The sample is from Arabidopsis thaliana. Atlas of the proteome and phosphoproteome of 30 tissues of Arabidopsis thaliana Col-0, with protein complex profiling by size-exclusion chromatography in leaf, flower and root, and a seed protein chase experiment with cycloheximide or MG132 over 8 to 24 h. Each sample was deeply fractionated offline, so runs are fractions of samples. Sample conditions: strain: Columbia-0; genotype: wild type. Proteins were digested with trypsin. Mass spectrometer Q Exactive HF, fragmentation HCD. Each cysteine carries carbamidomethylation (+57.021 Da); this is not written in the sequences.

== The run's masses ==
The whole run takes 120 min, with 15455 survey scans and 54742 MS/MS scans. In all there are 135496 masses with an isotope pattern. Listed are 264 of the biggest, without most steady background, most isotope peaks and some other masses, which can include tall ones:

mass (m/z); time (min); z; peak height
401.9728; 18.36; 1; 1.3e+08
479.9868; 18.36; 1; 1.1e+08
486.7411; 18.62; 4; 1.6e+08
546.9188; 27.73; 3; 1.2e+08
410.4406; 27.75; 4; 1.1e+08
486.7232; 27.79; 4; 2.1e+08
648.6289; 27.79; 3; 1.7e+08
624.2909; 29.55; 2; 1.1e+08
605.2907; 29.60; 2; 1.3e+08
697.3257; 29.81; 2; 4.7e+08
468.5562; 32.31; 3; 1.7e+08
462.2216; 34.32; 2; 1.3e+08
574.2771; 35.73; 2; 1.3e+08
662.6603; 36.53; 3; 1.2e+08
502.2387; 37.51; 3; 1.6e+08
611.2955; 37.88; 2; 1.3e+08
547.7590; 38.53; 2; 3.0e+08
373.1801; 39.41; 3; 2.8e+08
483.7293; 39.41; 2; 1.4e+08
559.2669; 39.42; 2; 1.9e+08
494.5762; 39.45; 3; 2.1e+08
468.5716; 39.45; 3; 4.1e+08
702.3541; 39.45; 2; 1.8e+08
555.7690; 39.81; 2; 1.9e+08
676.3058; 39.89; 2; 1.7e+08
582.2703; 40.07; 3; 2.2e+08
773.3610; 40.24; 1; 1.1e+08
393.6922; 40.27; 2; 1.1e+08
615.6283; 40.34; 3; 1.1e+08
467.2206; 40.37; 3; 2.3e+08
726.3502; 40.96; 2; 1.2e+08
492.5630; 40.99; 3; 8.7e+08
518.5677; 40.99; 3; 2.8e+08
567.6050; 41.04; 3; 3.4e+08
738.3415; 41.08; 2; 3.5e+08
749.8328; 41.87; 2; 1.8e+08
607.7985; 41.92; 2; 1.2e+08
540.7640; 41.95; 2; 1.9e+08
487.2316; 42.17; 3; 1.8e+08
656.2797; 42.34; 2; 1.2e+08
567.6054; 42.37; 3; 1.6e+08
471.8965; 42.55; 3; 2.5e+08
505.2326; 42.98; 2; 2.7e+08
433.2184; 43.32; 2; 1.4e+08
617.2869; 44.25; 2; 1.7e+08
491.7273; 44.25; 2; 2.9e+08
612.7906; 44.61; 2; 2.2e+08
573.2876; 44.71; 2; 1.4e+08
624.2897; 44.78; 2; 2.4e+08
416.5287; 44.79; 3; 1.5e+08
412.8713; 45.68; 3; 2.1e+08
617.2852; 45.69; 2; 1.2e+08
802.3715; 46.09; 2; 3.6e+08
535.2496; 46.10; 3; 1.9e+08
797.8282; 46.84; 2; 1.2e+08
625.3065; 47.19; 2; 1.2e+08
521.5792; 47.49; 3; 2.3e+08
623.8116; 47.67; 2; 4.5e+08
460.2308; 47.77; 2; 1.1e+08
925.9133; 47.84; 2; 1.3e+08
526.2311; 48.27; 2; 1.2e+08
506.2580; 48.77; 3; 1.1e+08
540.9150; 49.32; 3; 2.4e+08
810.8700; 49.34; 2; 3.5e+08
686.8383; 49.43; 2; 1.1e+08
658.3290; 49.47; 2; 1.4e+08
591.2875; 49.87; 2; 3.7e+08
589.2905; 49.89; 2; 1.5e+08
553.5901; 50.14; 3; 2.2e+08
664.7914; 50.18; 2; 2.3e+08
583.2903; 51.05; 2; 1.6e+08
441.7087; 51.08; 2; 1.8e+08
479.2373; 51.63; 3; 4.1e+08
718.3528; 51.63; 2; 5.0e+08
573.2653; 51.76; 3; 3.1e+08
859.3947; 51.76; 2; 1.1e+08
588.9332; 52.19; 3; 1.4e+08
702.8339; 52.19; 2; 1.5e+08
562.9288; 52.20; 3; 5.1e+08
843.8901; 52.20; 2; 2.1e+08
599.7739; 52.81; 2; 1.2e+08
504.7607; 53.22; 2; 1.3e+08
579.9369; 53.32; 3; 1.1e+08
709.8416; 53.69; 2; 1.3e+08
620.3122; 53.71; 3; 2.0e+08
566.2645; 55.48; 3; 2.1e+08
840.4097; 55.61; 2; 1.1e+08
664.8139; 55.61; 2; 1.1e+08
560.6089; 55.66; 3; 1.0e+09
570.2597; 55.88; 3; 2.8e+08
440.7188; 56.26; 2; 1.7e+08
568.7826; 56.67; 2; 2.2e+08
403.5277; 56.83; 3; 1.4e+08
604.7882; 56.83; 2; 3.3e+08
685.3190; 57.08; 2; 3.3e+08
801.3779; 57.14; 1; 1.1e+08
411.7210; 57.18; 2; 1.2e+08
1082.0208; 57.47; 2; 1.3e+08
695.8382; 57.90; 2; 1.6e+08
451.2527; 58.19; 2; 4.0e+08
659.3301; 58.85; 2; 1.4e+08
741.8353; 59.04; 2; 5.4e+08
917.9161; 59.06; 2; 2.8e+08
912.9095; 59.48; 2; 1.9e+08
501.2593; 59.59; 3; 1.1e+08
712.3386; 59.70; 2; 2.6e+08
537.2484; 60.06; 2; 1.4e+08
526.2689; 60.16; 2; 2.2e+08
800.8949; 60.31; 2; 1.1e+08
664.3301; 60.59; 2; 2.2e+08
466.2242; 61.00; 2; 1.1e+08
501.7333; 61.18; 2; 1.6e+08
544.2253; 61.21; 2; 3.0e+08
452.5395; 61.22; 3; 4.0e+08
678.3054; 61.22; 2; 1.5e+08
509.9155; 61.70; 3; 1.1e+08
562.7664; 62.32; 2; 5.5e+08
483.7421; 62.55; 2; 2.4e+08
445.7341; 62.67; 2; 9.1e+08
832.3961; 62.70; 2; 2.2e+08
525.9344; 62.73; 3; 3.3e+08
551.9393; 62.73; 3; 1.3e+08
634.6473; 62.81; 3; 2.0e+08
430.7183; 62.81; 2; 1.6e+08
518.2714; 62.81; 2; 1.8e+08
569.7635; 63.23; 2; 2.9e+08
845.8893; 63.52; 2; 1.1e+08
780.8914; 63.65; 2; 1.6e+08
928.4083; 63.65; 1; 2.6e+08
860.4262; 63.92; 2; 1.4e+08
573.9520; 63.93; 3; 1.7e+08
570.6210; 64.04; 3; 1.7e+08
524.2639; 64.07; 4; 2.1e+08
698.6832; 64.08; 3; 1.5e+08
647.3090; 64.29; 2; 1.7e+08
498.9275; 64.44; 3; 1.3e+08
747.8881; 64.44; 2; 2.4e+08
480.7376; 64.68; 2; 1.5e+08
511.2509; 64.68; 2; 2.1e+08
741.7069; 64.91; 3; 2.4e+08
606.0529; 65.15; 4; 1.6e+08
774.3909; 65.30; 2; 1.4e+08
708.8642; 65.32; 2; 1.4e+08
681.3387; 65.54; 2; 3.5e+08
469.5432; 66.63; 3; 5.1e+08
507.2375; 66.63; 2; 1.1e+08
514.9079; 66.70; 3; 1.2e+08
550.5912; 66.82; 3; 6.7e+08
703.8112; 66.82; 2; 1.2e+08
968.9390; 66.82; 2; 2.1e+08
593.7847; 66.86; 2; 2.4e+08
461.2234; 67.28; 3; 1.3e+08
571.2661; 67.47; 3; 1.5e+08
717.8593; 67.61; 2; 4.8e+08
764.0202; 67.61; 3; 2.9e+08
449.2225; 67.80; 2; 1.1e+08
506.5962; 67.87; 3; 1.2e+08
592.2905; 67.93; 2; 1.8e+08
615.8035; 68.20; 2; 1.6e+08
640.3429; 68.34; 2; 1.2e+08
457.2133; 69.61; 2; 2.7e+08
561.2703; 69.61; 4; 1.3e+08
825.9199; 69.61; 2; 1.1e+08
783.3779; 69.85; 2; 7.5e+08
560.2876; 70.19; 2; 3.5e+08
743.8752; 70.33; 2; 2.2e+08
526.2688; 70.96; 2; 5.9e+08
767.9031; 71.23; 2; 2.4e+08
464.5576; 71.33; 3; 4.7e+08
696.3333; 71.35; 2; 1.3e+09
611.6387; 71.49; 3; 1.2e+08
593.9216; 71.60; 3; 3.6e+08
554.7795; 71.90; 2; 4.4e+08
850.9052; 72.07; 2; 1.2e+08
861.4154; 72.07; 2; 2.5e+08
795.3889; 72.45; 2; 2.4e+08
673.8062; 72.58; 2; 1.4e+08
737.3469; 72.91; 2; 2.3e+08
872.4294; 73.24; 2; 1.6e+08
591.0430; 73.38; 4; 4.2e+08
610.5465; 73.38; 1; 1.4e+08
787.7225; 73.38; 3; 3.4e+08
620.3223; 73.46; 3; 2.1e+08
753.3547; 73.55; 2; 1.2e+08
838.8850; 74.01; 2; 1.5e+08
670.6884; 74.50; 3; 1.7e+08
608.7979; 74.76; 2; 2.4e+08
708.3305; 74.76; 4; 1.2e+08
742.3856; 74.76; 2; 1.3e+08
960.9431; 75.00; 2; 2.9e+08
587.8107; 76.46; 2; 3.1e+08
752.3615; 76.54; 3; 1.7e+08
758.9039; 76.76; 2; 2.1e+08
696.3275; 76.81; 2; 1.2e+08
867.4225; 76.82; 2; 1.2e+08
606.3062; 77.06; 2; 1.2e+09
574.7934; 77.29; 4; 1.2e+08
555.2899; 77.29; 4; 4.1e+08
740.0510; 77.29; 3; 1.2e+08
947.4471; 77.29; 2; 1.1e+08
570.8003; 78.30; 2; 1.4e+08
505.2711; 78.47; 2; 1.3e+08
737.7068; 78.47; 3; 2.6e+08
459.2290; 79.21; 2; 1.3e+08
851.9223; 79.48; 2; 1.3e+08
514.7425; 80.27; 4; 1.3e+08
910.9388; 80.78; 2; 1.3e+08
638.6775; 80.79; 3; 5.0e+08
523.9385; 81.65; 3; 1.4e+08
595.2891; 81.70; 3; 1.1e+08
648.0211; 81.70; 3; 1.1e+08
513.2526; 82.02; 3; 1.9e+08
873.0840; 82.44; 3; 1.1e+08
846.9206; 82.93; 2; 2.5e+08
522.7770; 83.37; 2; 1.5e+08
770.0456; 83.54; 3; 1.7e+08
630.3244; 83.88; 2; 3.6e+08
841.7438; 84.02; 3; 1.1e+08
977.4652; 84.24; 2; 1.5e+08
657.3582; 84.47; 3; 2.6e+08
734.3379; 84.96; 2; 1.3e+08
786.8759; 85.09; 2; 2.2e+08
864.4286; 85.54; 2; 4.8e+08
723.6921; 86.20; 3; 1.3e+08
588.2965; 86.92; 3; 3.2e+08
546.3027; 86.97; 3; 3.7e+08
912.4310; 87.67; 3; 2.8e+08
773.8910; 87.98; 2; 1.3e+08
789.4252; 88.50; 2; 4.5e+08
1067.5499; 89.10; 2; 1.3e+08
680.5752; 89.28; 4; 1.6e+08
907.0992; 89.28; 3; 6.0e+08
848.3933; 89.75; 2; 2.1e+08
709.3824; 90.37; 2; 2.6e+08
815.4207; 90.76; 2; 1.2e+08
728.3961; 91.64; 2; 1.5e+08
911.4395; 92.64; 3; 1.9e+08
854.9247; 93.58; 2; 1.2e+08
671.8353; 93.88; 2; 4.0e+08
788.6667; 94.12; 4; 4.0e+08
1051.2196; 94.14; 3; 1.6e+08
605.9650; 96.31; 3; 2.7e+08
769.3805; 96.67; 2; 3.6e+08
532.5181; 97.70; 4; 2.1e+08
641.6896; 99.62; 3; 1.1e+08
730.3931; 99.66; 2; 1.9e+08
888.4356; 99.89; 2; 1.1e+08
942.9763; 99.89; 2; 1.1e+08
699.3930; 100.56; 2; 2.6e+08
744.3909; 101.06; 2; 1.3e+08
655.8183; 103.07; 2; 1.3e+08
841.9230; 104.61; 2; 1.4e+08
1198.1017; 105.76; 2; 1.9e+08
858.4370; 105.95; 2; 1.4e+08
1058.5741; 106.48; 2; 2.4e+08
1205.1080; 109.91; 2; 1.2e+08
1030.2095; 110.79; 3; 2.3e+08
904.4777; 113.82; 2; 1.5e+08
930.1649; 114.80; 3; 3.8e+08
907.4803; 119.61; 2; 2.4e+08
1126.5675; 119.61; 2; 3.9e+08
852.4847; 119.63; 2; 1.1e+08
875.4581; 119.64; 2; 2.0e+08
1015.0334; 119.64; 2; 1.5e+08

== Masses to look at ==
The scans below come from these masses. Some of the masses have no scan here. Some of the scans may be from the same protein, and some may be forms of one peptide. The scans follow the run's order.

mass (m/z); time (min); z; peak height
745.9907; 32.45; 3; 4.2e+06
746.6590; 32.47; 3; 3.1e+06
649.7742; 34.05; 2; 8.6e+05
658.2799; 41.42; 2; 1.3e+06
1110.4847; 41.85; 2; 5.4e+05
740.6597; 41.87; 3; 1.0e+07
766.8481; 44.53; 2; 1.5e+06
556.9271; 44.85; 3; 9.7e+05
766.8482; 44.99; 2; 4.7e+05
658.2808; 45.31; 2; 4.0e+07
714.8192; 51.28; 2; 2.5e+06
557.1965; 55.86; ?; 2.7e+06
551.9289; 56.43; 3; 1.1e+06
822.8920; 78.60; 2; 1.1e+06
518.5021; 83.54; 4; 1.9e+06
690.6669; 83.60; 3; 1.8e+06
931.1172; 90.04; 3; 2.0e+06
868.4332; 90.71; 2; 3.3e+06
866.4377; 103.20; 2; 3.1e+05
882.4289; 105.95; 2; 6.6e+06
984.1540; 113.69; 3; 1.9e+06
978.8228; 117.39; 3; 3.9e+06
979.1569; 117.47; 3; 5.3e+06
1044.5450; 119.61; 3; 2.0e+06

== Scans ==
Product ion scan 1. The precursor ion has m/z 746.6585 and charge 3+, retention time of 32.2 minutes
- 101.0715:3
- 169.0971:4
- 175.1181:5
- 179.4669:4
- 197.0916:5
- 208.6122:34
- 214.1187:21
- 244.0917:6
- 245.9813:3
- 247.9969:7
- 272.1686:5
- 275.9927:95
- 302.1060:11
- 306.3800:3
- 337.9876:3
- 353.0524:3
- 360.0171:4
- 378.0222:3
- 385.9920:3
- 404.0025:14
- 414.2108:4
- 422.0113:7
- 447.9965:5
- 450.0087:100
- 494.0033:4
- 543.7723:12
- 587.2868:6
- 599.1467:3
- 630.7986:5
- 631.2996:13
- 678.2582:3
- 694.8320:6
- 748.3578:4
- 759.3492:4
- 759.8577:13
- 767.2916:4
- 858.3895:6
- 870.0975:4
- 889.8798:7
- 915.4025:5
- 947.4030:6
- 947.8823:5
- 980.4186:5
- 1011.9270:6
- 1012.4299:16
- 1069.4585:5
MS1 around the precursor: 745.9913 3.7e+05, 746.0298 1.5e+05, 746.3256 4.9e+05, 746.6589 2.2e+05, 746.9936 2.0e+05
Labelled peaks:
175.12  y1
543.77  y9++
587.29  y10++
630.80  y11++
694.83  y12++
759.35  y13++
947.40  y16++
1011.93  y17++
214.12  b2
889.88  b15++
915.40  y16-CH4SO++
197.09  b2-NH3
101.07  Q immonium
631.30  y11++ isotope
759.86  y13++ isotope
1012.43  y17++ isotope
Proposed sequence: VNEDNM[Oxidation]EQSSPYPDRPGER selected as M+2 0.99
Protein: Zinc finger CCCH domain-containing protein 26 (ZFN2, O48772)

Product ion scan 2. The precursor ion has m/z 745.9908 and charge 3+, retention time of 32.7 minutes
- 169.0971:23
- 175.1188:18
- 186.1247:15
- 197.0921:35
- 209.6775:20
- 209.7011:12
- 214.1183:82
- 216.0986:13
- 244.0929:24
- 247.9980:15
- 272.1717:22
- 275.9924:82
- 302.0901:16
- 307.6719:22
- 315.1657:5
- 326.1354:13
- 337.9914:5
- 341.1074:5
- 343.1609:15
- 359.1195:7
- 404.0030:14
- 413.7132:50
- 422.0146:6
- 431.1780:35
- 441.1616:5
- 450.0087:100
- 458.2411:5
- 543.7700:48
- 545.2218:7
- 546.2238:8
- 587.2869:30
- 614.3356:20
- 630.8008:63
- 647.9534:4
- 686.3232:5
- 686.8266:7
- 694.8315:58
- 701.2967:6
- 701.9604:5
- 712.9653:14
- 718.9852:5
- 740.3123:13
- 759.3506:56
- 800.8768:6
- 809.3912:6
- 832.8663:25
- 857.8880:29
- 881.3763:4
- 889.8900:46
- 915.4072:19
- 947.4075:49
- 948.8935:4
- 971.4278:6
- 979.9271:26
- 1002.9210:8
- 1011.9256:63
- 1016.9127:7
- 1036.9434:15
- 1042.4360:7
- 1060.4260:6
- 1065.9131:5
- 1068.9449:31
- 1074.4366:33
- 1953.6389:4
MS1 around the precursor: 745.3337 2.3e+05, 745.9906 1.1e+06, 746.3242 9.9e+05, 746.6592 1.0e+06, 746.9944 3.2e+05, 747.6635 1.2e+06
Labelled peaks:
175.12  y1
614.34  y5
307.67  y5++
413.71  y7++
543.77  y9++
587.29  y10++
630.80  y11++
694.83  y12++
759.35  y13++
832.87  y14++
889.89  y15++
947.41  y16++
1011.93  y17++
1068.94  y18++
712.97  y18+++
214.12  b2
343.16  b3
809.39  y7-NH3
686.32  y12-NH3++
857.89  y15-CH4SO++
881.38  y15-NH3++
915.41  y16-CH4SO++
979.93  y17-CH4SO++
1002.92  y17-H2O++
1036.94  y18-CH4SO++
1060.43  y18-NH3++
197.09  b2-NH3
326.14  b3-NH3
441.16  b4-NH3
186.12  a2
315.17  a3
740.31  precursor-NH3+++
216.10  internal QS
244.09  internal NE
341.11  internal NED-H2O
359.12  internal NED
686.83  y12-NH3++ isotope
Proposed sequence: VNEDNM[Oxidation]EQSSPYPDRPGER 0.99
Protein: Zinc finger CCCH domain-containing protein 26 (ZFN2, O48772)

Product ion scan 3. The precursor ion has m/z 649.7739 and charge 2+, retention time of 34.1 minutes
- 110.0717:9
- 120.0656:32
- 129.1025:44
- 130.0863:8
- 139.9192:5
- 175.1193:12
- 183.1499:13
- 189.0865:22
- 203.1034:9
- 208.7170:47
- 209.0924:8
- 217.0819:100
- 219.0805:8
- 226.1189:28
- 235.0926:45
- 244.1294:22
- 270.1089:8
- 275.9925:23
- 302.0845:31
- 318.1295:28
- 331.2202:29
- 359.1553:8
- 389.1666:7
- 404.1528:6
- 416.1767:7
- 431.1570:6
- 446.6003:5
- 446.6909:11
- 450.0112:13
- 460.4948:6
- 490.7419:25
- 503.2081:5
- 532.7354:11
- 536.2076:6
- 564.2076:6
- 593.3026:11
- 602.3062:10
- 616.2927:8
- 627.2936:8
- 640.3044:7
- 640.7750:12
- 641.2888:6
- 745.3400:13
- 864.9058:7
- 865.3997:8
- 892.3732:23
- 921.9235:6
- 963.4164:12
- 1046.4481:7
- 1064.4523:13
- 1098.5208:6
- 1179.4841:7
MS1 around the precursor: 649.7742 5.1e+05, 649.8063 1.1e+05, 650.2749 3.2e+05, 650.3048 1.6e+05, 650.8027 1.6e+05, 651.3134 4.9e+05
Labelled peaks:
120.07  y1
235.09  y2
244.13  b2
359.16  b3
416.18  b4
503.21  b5
616.29  b6
745.34  b7
892.37  b8
446.69  b8++
963.42  b9
1064.45  b10
532.74  b10++
1179.48  b11
217.08  y2-H2O
318.13  y3-H2O
389.17  y4-H2O
536.21  y5-H2O
226.12  b2-H2O
1046.45  b10-H2O
640.78  precursor-H2O++
219.08  internal M[Oxidation]A
Proposed sequence: DKDGSLEM[Oxidation]ATDT 0.99
Protein: hypothetical protein (AN1_LOCUS7394, A0A654ERL1)

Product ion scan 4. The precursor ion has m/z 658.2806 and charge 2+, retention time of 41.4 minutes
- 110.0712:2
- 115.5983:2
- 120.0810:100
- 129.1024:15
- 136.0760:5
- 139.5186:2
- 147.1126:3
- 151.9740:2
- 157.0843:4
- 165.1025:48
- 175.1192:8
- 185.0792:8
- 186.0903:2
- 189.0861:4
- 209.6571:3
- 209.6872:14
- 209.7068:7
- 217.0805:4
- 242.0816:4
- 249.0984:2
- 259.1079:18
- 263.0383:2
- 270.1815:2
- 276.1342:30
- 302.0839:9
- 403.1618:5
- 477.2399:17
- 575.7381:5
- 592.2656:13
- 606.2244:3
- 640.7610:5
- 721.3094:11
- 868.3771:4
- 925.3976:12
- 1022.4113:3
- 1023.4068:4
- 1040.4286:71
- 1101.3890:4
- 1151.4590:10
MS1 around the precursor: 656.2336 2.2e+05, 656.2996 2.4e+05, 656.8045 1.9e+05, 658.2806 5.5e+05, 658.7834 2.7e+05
Labelled peaks:
175.12  y1
477.24  y4
592.27  y5
721.31  y6
868.38  y7
925.40  y8
1040.43  y9
276.13  b2
1022.41  y9-H2O
1023.41  y9-NH3
1151.46  y10-NH3
575.74  y10-H2O++
259.11  b2-NH3
120.08  F immonium
Proposed sequence: FQDGFEDSNTR 0.99
Protein: Protein IQ-DOMAIN 5 (IQD5, F4J061)

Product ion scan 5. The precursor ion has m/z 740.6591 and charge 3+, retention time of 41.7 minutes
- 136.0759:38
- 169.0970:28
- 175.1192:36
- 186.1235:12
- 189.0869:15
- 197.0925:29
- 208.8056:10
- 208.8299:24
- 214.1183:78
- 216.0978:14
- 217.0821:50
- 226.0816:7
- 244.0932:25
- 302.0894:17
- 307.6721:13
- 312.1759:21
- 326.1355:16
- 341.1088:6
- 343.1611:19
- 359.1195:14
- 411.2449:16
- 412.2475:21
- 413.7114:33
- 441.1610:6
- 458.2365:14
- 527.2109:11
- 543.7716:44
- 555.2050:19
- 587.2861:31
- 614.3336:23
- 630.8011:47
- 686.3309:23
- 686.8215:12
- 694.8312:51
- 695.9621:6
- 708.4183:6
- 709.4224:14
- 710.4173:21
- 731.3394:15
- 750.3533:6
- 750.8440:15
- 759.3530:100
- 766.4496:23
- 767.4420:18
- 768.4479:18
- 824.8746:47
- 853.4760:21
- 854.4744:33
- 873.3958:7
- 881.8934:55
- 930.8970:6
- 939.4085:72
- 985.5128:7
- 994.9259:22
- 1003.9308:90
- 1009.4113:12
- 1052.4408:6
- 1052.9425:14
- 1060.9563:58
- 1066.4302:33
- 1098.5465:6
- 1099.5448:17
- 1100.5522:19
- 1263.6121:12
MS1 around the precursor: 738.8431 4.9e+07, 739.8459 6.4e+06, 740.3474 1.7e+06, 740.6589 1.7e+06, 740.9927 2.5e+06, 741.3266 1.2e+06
Compared with scan 2, the neutral mass is about 16.00 Da lighter. Recurring here: scan 2's y5, y5++, y7++, y9++, y10++, y11++, y12++ and y13++. Shifted by that mass, divided by the ion's charge: that scan's y14++ to 824.87, y15++ to 881.89, y16++ to 939.41, y17++ to 1003.93, y18++ to 1060.96.
Labelled peaks:
175.12  y1
458.24  y4
614.33  y5
307.67  y5++
413.71  y7++
543.77  y9++
587.29  y10++
630.80  y11++
694.83  y12++
759.35  y13++
824.87  y14++
881.89  y15++
939.41  y16++
1003.93  y17++
1060.96  y18++
214.12  b2
343.16  b3
750.35  y13-H2O++
750.84  y13-NH3++
930.90  y16-NH3++
994.93  y17-H2O++
1052.44  y18-NH3++
197.09  b2-NH3
326.14  b3-NH3
441.16  b4-NH3
555.21  b5-NH3
186.12  a2
216.10  internal QS
226.08  internal NE-H2O
244.09  internal NE
341.11  internal NED-H2O
359.12  internal NED
136.08  Y immonium
1052.94  y18-NH3++ isotope
Proposed sequence: VNEDNMEQSSPYPDRPGER 0.99
Protein: Zinc finger CCCH domain-containing protein 26 (ZFN2, O48772)

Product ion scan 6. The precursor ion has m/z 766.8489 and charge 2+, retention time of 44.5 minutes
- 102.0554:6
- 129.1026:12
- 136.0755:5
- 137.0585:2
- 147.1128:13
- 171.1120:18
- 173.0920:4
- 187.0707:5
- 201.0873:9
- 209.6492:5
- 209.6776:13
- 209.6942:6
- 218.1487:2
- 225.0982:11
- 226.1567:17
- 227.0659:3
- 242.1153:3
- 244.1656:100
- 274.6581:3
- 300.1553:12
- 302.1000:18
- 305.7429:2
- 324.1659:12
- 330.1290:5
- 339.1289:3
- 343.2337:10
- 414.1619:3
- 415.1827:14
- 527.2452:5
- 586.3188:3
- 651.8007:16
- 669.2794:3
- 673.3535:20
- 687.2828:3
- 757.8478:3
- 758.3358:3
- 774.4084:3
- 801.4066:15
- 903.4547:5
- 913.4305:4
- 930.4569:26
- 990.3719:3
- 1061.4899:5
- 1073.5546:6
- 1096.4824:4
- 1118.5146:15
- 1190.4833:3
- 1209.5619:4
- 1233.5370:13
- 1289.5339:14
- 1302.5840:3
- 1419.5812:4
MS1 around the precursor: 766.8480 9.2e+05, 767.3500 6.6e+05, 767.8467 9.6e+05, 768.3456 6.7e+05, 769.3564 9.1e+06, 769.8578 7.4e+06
Labelled peaks:
147.11  y1
244.17  y2
343.23  y3
586.32  y5
673.35  y6
801.41  y7
930.46  y8
1061.49  y9
1118.51  y10
1233.54  y11
171.11  b2
300.16  b3
415.18  b4
1289.53  b12
129.10  y1-H2O
226.16  y2-H2O
913.43  y8-NH3
757.85  precursor-H2O++
758.34  precursor-NH3++
187.07  internal GE
302.10  internal GEN[Deamidated]
102.06  E immonium
Proposed sequence: LGEN[Deamidated]GMEQSENVPK 0.99
Protein: Protein IQ-DOMAIN 5 (IQD5, F4J061)

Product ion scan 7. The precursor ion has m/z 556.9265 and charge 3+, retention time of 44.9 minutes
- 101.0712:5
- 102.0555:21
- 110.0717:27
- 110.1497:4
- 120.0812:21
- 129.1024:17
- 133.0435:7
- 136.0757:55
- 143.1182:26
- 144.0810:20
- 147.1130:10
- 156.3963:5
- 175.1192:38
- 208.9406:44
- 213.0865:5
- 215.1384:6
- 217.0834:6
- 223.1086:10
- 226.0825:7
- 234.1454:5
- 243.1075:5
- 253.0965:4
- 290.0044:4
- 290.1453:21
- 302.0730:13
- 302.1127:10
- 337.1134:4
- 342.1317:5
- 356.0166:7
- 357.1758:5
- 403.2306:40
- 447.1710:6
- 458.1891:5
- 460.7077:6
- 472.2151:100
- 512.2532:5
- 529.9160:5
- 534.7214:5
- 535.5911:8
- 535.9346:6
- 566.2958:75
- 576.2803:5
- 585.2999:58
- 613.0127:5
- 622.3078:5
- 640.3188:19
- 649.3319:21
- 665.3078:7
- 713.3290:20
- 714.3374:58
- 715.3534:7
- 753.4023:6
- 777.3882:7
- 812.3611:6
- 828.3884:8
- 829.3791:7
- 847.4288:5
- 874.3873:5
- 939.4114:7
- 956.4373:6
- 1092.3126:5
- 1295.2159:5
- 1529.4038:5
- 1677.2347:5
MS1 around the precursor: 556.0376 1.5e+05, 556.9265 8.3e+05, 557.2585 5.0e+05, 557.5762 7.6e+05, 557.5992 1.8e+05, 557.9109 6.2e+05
Labelled peaks:
175.12  y1
290.15  y2
403.23  y3
566.30  y4
713.33  y5
472.22  b4
585.30  b5
714.34  b6
828.39  b7
956.44  b8
649.33  y5-CH4SO
777.39  y6-CH4SO
939.41  b8-NH3
535.59  precursor-CH4SO+++
243.11  internal NQ
357.18  internal IEN
101.07  Q immonium
102.06  E immonium
136.08  Y immonium
Proposed sequence: READIENQM[Oxidation]YLDR 0.99
Protein: hypothetical protein (AN1_LOCUS7394, A0A654ERL1)

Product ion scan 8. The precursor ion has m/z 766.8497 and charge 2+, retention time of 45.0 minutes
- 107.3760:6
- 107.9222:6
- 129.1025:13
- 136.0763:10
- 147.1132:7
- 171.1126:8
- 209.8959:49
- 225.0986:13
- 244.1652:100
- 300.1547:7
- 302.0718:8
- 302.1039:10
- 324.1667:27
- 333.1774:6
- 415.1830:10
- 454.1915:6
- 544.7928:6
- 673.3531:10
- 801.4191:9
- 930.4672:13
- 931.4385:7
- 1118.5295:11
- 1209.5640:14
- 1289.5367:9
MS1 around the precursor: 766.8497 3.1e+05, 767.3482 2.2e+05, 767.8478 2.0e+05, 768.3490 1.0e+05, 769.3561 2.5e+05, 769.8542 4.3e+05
The same precursor as scan 6. Shared peaks include that scan's b4, b12, y1, y2, y6, y7, y8 and y10.
Labelled peaks:
147.11  y1
244.17  y2
673.35  y6
801.42  y7
930.47  y8
1118.53  y10
171.11  b2
300.15  b3
415.18  b4
1289.54  b12
129.10  y1-H2O
454.19  b5-H2O
Proposed sequence: LGEN[Deamidated]GMEQSENVPK 0.90
Protein: Protein IQ-DOMAIN 5 (IQD5, F4J061)

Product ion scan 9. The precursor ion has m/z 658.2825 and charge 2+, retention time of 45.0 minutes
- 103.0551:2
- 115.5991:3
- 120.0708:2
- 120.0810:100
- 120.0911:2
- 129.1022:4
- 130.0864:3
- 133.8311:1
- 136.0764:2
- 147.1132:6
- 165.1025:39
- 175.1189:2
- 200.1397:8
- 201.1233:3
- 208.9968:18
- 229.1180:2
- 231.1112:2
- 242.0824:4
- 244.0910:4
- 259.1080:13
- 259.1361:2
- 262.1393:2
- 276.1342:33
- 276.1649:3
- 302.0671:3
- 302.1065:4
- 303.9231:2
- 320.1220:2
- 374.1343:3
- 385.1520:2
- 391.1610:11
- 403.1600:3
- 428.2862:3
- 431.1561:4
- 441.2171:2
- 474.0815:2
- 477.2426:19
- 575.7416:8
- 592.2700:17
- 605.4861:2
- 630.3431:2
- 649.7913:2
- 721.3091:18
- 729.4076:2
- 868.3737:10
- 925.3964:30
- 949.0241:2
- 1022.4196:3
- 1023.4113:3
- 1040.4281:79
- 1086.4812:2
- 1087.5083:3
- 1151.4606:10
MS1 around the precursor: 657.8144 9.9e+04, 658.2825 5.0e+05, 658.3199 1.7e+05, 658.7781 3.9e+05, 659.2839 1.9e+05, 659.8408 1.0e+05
Same precursor as scan 4, but 4 min later. Recurring here: scan 4's b2, y1, y4, y5, y6, y7, y8 and y9.
Labelled peaks:
175.12  y1
276.16  y2
477.24  y4
592.27  y5
721.31  y6
868.37  y7
925.40  y8
1040.43  y9
276.13  b2
391.16  b3
259.14  y2-NH3
1022.42  y9-H2O
1023.41  y9-NH3
1151.46  y10-NH3
575.74  y10-H2O++
259.11  b2-NH3
374.13  b3-NH3
431.16  b4-NH3
244.09  internal QD
320.12  internal DGF
120.08  F immonium
Proposed sequence: FQDGFEDSNTR 0.99
Protein: Protein IQ-DOMAIN 5 (IQD5, F4J061)

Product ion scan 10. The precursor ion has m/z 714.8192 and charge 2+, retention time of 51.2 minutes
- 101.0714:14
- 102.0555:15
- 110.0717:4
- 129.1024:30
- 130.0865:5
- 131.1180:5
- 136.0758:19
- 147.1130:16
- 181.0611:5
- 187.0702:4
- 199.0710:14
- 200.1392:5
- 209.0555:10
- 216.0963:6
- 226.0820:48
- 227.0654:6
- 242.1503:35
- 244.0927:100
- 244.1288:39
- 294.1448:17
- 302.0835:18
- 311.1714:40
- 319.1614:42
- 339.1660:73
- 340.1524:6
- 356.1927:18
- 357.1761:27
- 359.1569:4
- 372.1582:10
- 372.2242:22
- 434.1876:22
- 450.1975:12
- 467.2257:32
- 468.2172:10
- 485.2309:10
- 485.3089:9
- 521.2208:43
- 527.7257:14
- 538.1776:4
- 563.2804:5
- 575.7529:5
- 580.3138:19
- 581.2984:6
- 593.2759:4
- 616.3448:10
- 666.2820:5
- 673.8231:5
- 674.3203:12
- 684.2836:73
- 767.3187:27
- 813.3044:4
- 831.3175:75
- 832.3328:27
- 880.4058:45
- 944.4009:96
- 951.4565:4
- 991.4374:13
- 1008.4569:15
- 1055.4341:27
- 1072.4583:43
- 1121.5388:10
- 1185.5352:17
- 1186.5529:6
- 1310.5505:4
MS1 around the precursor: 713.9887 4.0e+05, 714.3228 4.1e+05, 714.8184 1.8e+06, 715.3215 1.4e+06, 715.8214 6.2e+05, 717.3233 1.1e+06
Labelled peaks:
147.11  y1
319.16  y3
434.19  y4
521.22  y5
684.28  y6
831.32  y7
944.40  y8
1072.46  y9
1185.54  y10
593.28  y10++
244.09  b2
357.18  b3
485.23  b4
129.10  y1-H2O
130.09  y1-NH3
244.13  y2-H2O
767.32  y7-CH4SO
813.30  y7-H2O
880.41  y8-CH4SO
1008.46  y9-CH4SO
1055.43  y9-NH3
527.73  y9-H2O++
1121.54  y10-CH4SO
226.08  b2-H2O
227.07  b2-NH3
339.17  b3-H2O
340.15  b3-NH3
467.23  b4-H2O
580.31  b5-H2O
581.30  b5-NH3
102.06  a1
216.10  a2
242.15  internal LQ
356.19  internal NLQ
101.07  Q immonium
136.08  Y immonium
Proposed sequence: ENLQLM[Oxidation]YSDGDK 0.99
Protein: Ribonuclease J (RNJ, Q84W56)

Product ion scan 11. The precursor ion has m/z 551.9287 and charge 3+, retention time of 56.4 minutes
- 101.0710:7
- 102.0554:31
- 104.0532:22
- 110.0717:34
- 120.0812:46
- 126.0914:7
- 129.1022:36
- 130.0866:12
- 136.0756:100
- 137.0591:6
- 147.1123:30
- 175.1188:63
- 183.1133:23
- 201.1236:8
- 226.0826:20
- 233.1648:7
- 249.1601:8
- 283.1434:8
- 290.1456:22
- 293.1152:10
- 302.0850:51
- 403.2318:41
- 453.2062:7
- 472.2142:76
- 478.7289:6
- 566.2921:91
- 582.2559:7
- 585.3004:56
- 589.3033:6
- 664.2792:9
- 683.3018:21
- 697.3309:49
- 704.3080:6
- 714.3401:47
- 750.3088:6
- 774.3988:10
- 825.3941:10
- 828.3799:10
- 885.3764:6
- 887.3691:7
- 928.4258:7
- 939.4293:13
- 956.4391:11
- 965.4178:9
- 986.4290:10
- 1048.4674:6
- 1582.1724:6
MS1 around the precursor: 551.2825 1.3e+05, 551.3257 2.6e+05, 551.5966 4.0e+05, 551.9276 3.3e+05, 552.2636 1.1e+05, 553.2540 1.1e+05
Labelled peaks:
175.12  y1
290.15  y2
403.23  y3
566.29  y4
697.33  y5
825.39  y6
939.43  y7
472.21  b4
585.30  b5
714.34  b6
828.38  b7
956.44  b8
478.73  b8++
101.07  Q immonium
102.06  E immonium
104.05  M immonium
136.08  Y immonium
Proposed sequence: READIENQMYLDR selected as M+1 0.99
Protein: hypothetical protein (AN1_LOCUS7394, A0A654ERL1)

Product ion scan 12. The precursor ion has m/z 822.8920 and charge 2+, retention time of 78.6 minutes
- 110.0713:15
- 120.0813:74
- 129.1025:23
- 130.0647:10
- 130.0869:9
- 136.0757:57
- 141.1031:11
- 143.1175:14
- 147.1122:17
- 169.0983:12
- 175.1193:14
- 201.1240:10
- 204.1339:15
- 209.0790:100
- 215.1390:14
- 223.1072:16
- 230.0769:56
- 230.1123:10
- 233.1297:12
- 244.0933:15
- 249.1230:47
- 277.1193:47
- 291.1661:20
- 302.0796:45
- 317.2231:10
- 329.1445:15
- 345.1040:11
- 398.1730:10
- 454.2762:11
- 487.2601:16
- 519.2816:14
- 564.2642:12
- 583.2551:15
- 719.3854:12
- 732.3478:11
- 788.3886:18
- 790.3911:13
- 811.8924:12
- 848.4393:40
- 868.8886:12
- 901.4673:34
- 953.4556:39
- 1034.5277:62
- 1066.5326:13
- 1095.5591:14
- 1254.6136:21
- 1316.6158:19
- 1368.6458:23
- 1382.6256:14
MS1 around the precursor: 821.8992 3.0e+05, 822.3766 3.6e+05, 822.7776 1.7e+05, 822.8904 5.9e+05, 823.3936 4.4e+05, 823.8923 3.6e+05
Labelled peaks:
147.11  y1
291.17  y3
519.28  y5
719.39  y7
848.44  y8
1034.53  y10
1254.61  y12
1368.65  y13
277.12  b2
129.10  y1-H2O
130.09  y1-NH3
249.12  a2
120.08  F immonium
136.08  Y immonium
Proposed sequence: FENGYSVETVLDGSK 0.99
Protein: At1g23880/T23E23_8 (At1g23880, Q8S9K1)

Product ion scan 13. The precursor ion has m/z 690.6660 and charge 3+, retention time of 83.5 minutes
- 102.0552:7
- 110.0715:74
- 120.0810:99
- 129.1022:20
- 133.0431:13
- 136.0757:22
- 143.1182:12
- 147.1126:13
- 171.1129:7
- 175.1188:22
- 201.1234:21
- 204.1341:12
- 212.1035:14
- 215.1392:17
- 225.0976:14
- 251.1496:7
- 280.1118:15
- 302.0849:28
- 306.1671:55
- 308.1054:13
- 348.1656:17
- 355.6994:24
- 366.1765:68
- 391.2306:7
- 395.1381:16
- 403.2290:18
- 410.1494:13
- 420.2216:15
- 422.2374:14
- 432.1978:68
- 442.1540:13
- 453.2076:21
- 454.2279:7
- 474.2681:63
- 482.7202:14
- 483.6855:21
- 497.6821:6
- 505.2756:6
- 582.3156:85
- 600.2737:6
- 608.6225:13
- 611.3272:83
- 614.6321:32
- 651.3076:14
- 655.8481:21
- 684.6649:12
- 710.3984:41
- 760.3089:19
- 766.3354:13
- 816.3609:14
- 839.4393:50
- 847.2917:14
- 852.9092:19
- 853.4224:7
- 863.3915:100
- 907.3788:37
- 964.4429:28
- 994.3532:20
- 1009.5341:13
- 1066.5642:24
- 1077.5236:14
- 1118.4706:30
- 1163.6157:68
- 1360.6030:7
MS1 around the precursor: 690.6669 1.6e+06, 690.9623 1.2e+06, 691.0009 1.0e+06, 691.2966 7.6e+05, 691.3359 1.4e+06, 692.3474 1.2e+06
Labelled peaks:
175.12  y1
403.23  y3
474.27  y4
611.33  y5
306.17  y5++
710.40  y6
355.70  y6++
839.44  y7
420.22  y7++
1009.53  y9
505.28  y9++
1066.56  y10
1163.62  y11
582.32  y11++
655.85  y12++
852.91  y15++
614.63  y16+++
366.18  b3
453.21  b4
600.27  b5
760.31  b6
907.38  b7
1118.47  b10
1360.60  b12
348.17  b3-H2O
201.12  a2
684.66  precursor-H2O+++
143.12  internal GI-CO
171.11  internal GI
212.10  internal PGG
225.10  internal HS
251.15  internal LH
280.11  internal FC-CO
308.11  internal FC
395.14  internal SFC
454.23  internal PGGIE
102.06  E immonium
110.07  H immonium
120.08  F immonium
133.04  C(cam) immonium
Proposed sequence: DLHSFCFPGGIEVHAVER 0.99
Protein: DENN (AEX-3) domain-containing protein (MOK9.21, F4JZV9)
Further peaks fit a co-eluting peptide: ECHCM[Oxidation]LFLTPDNDFAGK/3 at m/z 690.96, with y1 147.11, y2 204.13, y4 422.24, y6 651.31, y7 766.34, b6 847.29, y8 863.39, y9 964.44, b7 994.35, y10 1077.52

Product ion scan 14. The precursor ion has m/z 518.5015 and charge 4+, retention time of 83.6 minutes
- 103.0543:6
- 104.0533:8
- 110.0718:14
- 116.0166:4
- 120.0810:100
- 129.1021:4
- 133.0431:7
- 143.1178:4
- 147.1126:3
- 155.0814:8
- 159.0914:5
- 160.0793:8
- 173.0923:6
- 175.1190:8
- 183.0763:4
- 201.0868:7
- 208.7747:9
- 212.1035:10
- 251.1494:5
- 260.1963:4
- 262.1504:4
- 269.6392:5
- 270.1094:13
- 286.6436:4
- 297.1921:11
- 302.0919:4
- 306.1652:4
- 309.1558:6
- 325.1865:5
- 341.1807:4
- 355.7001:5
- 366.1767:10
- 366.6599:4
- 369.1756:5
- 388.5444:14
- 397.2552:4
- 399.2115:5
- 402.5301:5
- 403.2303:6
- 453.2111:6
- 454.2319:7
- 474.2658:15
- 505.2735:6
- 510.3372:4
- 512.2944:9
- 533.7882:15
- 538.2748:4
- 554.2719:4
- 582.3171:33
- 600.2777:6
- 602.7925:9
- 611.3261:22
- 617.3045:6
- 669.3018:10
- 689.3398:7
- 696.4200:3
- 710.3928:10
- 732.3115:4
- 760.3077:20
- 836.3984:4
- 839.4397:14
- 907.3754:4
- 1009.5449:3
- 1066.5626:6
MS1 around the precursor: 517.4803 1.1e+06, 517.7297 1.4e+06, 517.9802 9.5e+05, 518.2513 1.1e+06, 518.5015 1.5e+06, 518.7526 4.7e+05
Labelled peaks:
175.12  y1
403.23  y3
474.27  y4
611.33  y5
306.17  y5++
710.39  y6
355.70  y6++
839.44  y7
1009.54  y9
505.27  y9++
1066.56  y10
533.79  y10++
582.32  y11++
388.54  y11+++
366.18  b3
453.21  b4
600.28  b5
760.31  b6
907.38  b7
732.31  a6
155.08  internal PG
212.10  internal PGG
251.15  internal LH
325.19  internal PGGI
454.23  internal PGGIE
110.07  H immonium
120.08  F immonium
133.04  C(cam) immonium
Proposed sequence: DLHSFCFPGGIEVHAVER selected as M+1 0.99
Protein: DENN (AEX-3) domain-containing protein (MOK9.21, F4JZV9)

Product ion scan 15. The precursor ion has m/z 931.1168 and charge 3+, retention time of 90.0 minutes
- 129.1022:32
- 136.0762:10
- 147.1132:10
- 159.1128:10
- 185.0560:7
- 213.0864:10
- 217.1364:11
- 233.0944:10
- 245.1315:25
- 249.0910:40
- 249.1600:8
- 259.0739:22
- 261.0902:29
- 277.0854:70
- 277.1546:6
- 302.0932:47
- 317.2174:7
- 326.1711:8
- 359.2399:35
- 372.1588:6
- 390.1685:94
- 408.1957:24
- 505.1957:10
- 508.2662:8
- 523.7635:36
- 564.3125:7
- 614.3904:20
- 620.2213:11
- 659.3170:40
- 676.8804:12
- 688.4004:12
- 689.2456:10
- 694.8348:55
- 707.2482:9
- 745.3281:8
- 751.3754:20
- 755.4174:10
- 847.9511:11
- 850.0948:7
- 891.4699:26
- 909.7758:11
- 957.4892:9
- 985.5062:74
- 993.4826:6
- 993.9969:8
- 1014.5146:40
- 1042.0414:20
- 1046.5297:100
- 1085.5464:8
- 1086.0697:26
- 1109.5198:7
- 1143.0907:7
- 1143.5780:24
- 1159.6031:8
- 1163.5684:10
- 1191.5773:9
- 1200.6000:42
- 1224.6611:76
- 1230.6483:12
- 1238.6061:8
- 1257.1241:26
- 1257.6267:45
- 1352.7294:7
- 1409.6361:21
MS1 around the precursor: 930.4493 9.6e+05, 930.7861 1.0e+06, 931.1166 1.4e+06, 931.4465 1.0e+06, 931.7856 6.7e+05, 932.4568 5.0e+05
Labelled peaks:
359.24  y3
688.40  y6
1014.51  y9
564.31  y10++
1224.66  y11
1352.73  y12
676.88  y12++
847.95  y16++
891.47  y17++
985.51  y19++
1042.04  y20++
1085.55  y21++
1143.09  y22++
1200.60  y23++
1257.12  y24++
277.09  b2
390.17  b3
505.20  b4
620.22  b5
707.25  b6
1191.58  y23-H2O++
213.09  b2-CH4SO
259.07  b2-H2O
326.17  b3-CH4SO
372.16  b3-H2O
689.25  b6-H2O
249.09  a2
1257.63  y24++ isotope
Proposed sequence: M[Oxidation]EIDDSIGMSGEGVKPLPNDITDALR selected as M+2 0.99
Protein: Succinate dehydrogenase subunit 5, mitochondrial (SDH5, Q9SX77)

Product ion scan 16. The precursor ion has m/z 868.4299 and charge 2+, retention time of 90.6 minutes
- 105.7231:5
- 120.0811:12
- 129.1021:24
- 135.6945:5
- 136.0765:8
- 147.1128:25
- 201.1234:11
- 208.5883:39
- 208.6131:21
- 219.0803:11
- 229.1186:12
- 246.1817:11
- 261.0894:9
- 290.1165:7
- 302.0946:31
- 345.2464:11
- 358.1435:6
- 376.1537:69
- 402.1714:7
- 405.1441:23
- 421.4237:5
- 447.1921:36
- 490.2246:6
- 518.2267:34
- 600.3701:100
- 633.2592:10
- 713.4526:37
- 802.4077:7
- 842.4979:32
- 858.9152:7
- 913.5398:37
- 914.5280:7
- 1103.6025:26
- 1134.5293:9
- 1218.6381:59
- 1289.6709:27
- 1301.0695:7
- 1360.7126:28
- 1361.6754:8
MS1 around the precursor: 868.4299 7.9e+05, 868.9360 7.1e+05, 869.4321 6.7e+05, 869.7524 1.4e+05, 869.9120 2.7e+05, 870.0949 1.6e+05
Labelled peaks:
147.11  y1
246.18  y2
345.25  y3
600.37  y6
713.45  y7
842.50  y8
913.54  y9
1103.60  y10
1218.64  y11
1289.67  y12
1360.71  y13
229.12  b2
376.15  b3
447.19  b4
518.23  b5
633.26  b6
129.10  y1-H2O
802.41  y15-NH3++
358.14  b3-H2O
201.12  a2
219.08  internal M[Oxidation]A
290.12  internal M[Oxidation]AA
405.14  internal M[Oxidation]AAD
Proposed sequence: DLM[Oxidation]AADW[Trp->Kynurenin]AELPSAVVK 0.90
Protein: Succinate dehydrogenase subunit 5, mitochondrial (SDH5, Q9SX77)

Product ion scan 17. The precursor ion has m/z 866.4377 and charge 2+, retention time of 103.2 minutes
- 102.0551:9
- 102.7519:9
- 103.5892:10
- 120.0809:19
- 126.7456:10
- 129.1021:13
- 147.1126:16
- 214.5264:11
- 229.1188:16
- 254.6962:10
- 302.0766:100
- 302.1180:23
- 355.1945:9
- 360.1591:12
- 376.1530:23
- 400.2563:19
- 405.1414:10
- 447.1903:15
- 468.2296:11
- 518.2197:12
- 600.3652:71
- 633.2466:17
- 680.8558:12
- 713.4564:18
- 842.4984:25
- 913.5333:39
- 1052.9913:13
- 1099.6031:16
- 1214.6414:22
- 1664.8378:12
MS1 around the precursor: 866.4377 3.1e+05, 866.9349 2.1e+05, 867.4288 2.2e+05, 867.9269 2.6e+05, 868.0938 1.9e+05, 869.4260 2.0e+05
Compared with scan 16, this peptide measures about 3.98 Da lighter. Recurring here: scan 16's b4, b5, b6, y1, y6, y7, y8 and y9. Shifted by that mass: scan 16's y10 to 1099.60, y11 to 1214.64.
Labelled peaks:
147.11  y1
600.37  y6
713.46  y7
842.50  y8
913.53  y9
1099.60  y10
1214.64  y11
229.12  b2
376.15  b3
447.19  b4
518.22  b5
633.25  b6
129.10  y1-H2O
355.19  internal PSAV
405.14  internal M[Oxidation]AAD
102.06  E immonium
Proposed sequence: DLM[Oxidation]AADWAELPSAVVK 0.99
Protein: Succinate dehydrogenase subunit 5, mitochondrial (SDH5, Q9SX77)

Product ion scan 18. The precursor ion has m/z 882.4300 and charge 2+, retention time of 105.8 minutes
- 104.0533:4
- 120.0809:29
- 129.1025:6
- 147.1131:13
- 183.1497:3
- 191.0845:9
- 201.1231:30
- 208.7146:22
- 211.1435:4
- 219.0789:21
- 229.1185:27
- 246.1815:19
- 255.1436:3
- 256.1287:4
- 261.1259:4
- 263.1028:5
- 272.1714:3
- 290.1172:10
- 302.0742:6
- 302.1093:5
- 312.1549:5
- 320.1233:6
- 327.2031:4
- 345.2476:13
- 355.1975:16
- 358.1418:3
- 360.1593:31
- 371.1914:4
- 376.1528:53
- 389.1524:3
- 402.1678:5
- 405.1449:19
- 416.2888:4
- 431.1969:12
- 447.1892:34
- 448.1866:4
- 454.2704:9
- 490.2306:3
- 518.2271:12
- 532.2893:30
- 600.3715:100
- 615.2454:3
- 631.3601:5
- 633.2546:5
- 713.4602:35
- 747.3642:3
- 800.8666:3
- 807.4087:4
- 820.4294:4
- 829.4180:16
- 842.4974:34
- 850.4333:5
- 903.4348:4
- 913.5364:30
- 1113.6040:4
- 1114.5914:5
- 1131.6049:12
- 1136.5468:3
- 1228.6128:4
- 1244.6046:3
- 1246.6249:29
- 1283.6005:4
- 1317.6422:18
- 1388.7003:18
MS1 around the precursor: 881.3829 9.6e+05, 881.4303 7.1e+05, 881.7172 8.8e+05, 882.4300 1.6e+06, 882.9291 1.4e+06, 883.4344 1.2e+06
Relative to scan 17, the neutral mass is about 31.98 Da heavier. Recurring here: that scan's b4, b5, b6, y1, y6, y7, y8 and y9. Moved by the same mass: scan 17's y10 to 1131.60, y11 to 1246.62.
Labelled peaks:
147.11  y1
246.18  y2
345.25  y3
416.29  y4
600.37  y6
713.46  y7
842.50  y8
913.54  y9
1131.60  y10
1246.62  y11
1388.70  y13
229.12  b2
376.15  b3
447.19  b4
518.23  b5
633.25  b6
129.10  y1-H2O
1113.60  y10-H2O
1114.59  y10-NH3
1228.61  y11-H2O
312.15  b3-CH4SO
358.14  b3-H2O
615.25  b6-H2O
201.12  a2
490.23  a5
850.43  precursor-CH4SO++
183.15  internal LP-CO
191.08  internal M[Oxidation]A-CO
211.14  internal LP
219.08  internal M[Oxidation]A
256.13  internal PSA
261.13  internal LM[Oxidation]
290.12  internal M[Oxidation]AA
355.20  internal PSAV
405.14  internal M[Oxidation]AAD
104.05  M immonium
Proposed sequence: DLM[Oxidation]AADW[Dioxidation]AELPSAVVK 0.90
Protein: Succinate dehydrogenase subunit 5, mitochondrial (SDH5, Q9SX77)

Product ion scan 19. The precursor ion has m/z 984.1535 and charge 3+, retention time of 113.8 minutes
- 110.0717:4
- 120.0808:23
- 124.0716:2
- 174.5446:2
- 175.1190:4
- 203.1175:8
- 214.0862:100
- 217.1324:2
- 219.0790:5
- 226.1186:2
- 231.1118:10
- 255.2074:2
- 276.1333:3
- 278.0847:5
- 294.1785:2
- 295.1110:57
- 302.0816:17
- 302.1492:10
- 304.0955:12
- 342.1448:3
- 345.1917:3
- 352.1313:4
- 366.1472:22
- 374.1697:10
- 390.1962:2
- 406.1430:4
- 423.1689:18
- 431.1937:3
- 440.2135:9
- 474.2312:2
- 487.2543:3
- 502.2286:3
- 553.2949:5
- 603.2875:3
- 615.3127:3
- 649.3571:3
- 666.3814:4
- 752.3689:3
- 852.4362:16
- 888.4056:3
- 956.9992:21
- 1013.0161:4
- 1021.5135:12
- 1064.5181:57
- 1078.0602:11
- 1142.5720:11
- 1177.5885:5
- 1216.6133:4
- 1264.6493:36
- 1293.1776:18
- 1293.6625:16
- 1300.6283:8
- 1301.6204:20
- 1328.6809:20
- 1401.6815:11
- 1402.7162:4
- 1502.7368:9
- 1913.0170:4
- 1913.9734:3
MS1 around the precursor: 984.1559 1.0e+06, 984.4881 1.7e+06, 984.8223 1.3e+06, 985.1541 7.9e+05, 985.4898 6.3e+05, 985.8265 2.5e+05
Labelled peaks:
175.12  y1
852.44  y7
1064.52  y9
1177.59  y10
1264.65  y11
1401.68  y12
1502.74  y13
1913.02  y17
957.00  y17++
1021.51  y18++
1078.06  y19++
1142.57  y20++
1328.68  y24++
295.11  b2
366.15  b3
423.17  b4
1013.02  y18-NH3++
231.11  b2-CH4SO
302.15  b3-CH4SO
603.29  b6-CH4SO
219.08  internal M[Oxidation]A
226.12  internal AGP
374.17  internal PFE
431.19  internal GPFE
487.25  internal PFEI
110.07  H immonium
120.08  F immonium
Proposed sequence: FM[Oxidation]AGPFEIEPITVTHSIPDCSGLFLR 0.99
Protein: Ribonuclease J (RNJ, Q84W56)

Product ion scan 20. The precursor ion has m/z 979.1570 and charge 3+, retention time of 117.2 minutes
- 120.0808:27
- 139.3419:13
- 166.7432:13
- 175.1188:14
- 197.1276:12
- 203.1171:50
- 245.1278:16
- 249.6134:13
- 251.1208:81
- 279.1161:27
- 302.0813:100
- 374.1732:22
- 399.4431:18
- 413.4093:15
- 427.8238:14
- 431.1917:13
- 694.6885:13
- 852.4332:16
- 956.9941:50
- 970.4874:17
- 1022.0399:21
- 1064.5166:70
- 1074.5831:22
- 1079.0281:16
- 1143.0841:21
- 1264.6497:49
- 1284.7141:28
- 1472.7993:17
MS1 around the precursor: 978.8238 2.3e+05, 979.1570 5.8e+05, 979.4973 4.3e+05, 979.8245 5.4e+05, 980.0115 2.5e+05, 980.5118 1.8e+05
Labelled peaks:
175.12  y1
852.43  y7
1064.52  y9
1264.65  y11
956.99  y17++
279.12  b2
251.12  a2
245.13  internal PF
374.17  internal PFE
431.19  internal GPFE
120.08  F immonium
Proposed sequence: FMAGPFEIEPITVTHSIPDCSGLFLR selected as M+1 0.60
Protein: Ribonuclease J (RNJ, Q84W56), if the peptide is right

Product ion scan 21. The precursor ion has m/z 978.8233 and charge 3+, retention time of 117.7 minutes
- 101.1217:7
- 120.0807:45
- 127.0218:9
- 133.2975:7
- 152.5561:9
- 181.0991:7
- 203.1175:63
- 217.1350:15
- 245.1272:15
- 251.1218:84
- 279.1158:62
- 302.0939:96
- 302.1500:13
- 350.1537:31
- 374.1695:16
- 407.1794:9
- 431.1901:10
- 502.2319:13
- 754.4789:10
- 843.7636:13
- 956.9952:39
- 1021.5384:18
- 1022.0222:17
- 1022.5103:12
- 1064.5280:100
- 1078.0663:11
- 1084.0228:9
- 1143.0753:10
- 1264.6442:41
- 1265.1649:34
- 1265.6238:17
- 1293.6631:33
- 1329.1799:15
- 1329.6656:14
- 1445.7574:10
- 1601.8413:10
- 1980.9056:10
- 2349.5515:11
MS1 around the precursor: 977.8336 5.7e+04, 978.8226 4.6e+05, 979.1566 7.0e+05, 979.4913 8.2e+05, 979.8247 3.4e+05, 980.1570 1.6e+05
Against scan 19, this peptide measures about 15.99 Da lighter. Recurring here: that scan's y9, y11, y17++ and y19++. Shifted by that mass: scan 19's b2 to 279.12, b3 to 350.15, b4 to 407.18.
Labelled peaks:
1064.53  y9
1264.64  y11
1601.84  y14
957.00  y17++
1021.54  y18++
1078.07  y19++
279.12  b2
350.15  b3
407.18  b4
251.12  a2
302.15  internal GPF
120.08  F immonium
Proposed sequence: FMAGPFEIEPITVTHSIPDCSGLFLR 0.90
Protein: Ribonuclease J (RNJ, Q84W56)

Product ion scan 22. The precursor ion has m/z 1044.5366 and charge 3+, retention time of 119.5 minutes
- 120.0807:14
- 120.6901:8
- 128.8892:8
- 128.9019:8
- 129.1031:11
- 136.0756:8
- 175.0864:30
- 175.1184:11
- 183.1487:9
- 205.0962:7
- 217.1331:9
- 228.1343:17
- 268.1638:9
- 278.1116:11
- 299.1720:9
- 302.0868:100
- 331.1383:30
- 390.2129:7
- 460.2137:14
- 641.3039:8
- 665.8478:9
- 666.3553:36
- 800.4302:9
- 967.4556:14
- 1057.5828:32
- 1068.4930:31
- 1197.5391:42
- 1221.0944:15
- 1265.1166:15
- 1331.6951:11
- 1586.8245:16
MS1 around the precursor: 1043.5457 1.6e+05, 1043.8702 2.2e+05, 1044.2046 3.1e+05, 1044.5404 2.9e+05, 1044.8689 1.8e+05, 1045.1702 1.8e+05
Labelled peaks:
175.12  y1
666.36  y6
967.46  y9
1068.49  y10
1197.54  y11
278.11  b2
460.21  b4-H2O
120.08  F immonium
136.08  Y immonium
Proposed sequence: NYSLKPLIGAPFGSLFQVETGEDGSFLSR selected as M+2 0.60
Protein: tRNA (adenine(58)-N(1))-methyltransferase non-catalytic subunit TRM6 (AXX17_At2g43340, A0A178VXI6), if the peptide is right

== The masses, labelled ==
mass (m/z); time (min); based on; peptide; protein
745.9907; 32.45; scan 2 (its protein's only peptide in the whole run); VNEDNM[Oxidation]EQSSPYPDRPGER; ZFN2 (rests on one peptide)
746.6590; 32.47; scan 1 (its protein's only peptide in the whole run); VNEDNM[Oxidation]EQSSPYPDRPGER selected as M+2; ZFN2 (rests on one peptide)
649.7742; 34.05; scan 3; DKDGSLEM[Oxidation]ATDT; hypothetical protein (A0A654ERL1)
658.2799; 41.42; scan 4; FQDGFEDSNTR; IQD5
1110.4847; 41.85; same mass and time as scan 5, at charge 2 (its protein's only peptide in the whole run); VNEDNMEQSSPYPDRPGER; ZFN2 (rests on one peptide)
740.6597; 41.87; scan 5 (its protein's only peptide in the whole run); VNEDNMEQSSPYPDRPGER; ZFN2 (rests on one peptide)
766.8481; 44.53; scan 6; LGEN[Deamidated]GMEQSENVPK; IQD5
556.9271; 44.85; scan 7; READIENQM[Oxidation]YLDR; hypothetical protein (A0A654ERL1)
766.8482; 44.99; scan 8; LGEN[Deamidated]GMEQSENVPK; IQD5
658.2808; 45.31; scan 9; FQDGFEDSNTR; IQD5
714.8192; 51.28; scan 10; ENLQLM[Oxidation]YSDGDK; RNJ
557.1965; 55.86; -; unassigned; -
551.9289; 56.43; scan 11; READIENQMYLDR selected as M+1; hypothetical protein (A0A654ERL1)
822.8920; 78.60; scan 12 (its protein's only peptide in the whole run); FENGYSVETVLDGSK; At1g23880/T23E23_8 (Q8S9K1) (rests on one peptide)
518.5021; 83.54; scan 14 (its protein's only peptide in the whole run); DLHSFCFPGGIEVHAVER selected as M+1; MOK9.21 (rests on one peptide)
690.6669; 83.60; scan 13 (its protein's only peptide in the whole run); DLHSFCFPGGIEVHAVER; MOK9.21 (rests on one peptide)
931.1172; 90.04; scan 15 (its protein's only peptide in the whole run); M[Oxidation]EIDDSIGMSGEGVKPLPNDITDALR selected as M+2; SDH5 (rests on one peptide)
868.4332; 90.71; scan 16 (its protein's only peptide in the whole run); DLM[Oxidation]AADW[Trp->Kynurenin]AELPSAVVK; SDH5 (rests on one peptide)
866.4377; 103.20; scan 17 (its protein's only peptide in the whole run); DLM[Oxidation]AADWAELPSAVVK; SDH5 (rests on one peptide)
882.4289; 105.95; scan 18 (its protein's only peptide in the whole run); DLM[Oxidation]AADW[Dioxidation]AELPSAVVK; SDH5 (rests on one peptide)
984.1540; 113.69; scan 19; FM[Oxidation]AGPFEIEPITVTHSIPDCSGLFLR; RNJ
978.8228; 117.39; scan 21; FMAGPFEIEPITVTHSIPDCSGLFLR; RNJ
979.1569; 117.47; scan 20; FMAGPFEIEPITVTHSIPDCSGLFLR selected as M+1 (uncertain); RNJ, if the peptide is right
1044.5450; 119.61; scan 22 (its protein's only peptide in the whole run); NYSLKPLIGAPFGSLFQVETGEDGSFLSR selected as M+2 (uncertain); tRNA (adenine(58)-N(1))-methyltransferase non-catalytic subunit TRM6 (A0A178VXI6), if the peptide is right (rests on one peptide)

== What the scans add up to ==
- Scans 3, 7 and 11: 2 peptides of hypothetical protein (AN1_LOCUS7394, A0A654ERL1). These scans cover residues 265-277 and 345-356 of its 356 residues.
- Scans 4, 6, 8 and 9: 2 peptides of Protein IQ-DOMAIN 5 (IQD5, F4J061). These scans cover residues 50-60 and 268-281 of its 422 residues.
- Scans 10, 19 and 21: 2 peptides of Ribonuclease J (RNJ, Q84W56). These scans cover residues 231-256 and 545-556 of its 911 residues. Scan 20 may belong here too.
- Scans 15, 16, 17 and 18: 2 peptides of Succinate dehydrogenase subunit 5, mitochondrial (SDH5, Q9SX77). These scans cover residues 110-125 and 166-191 of its 257 residues.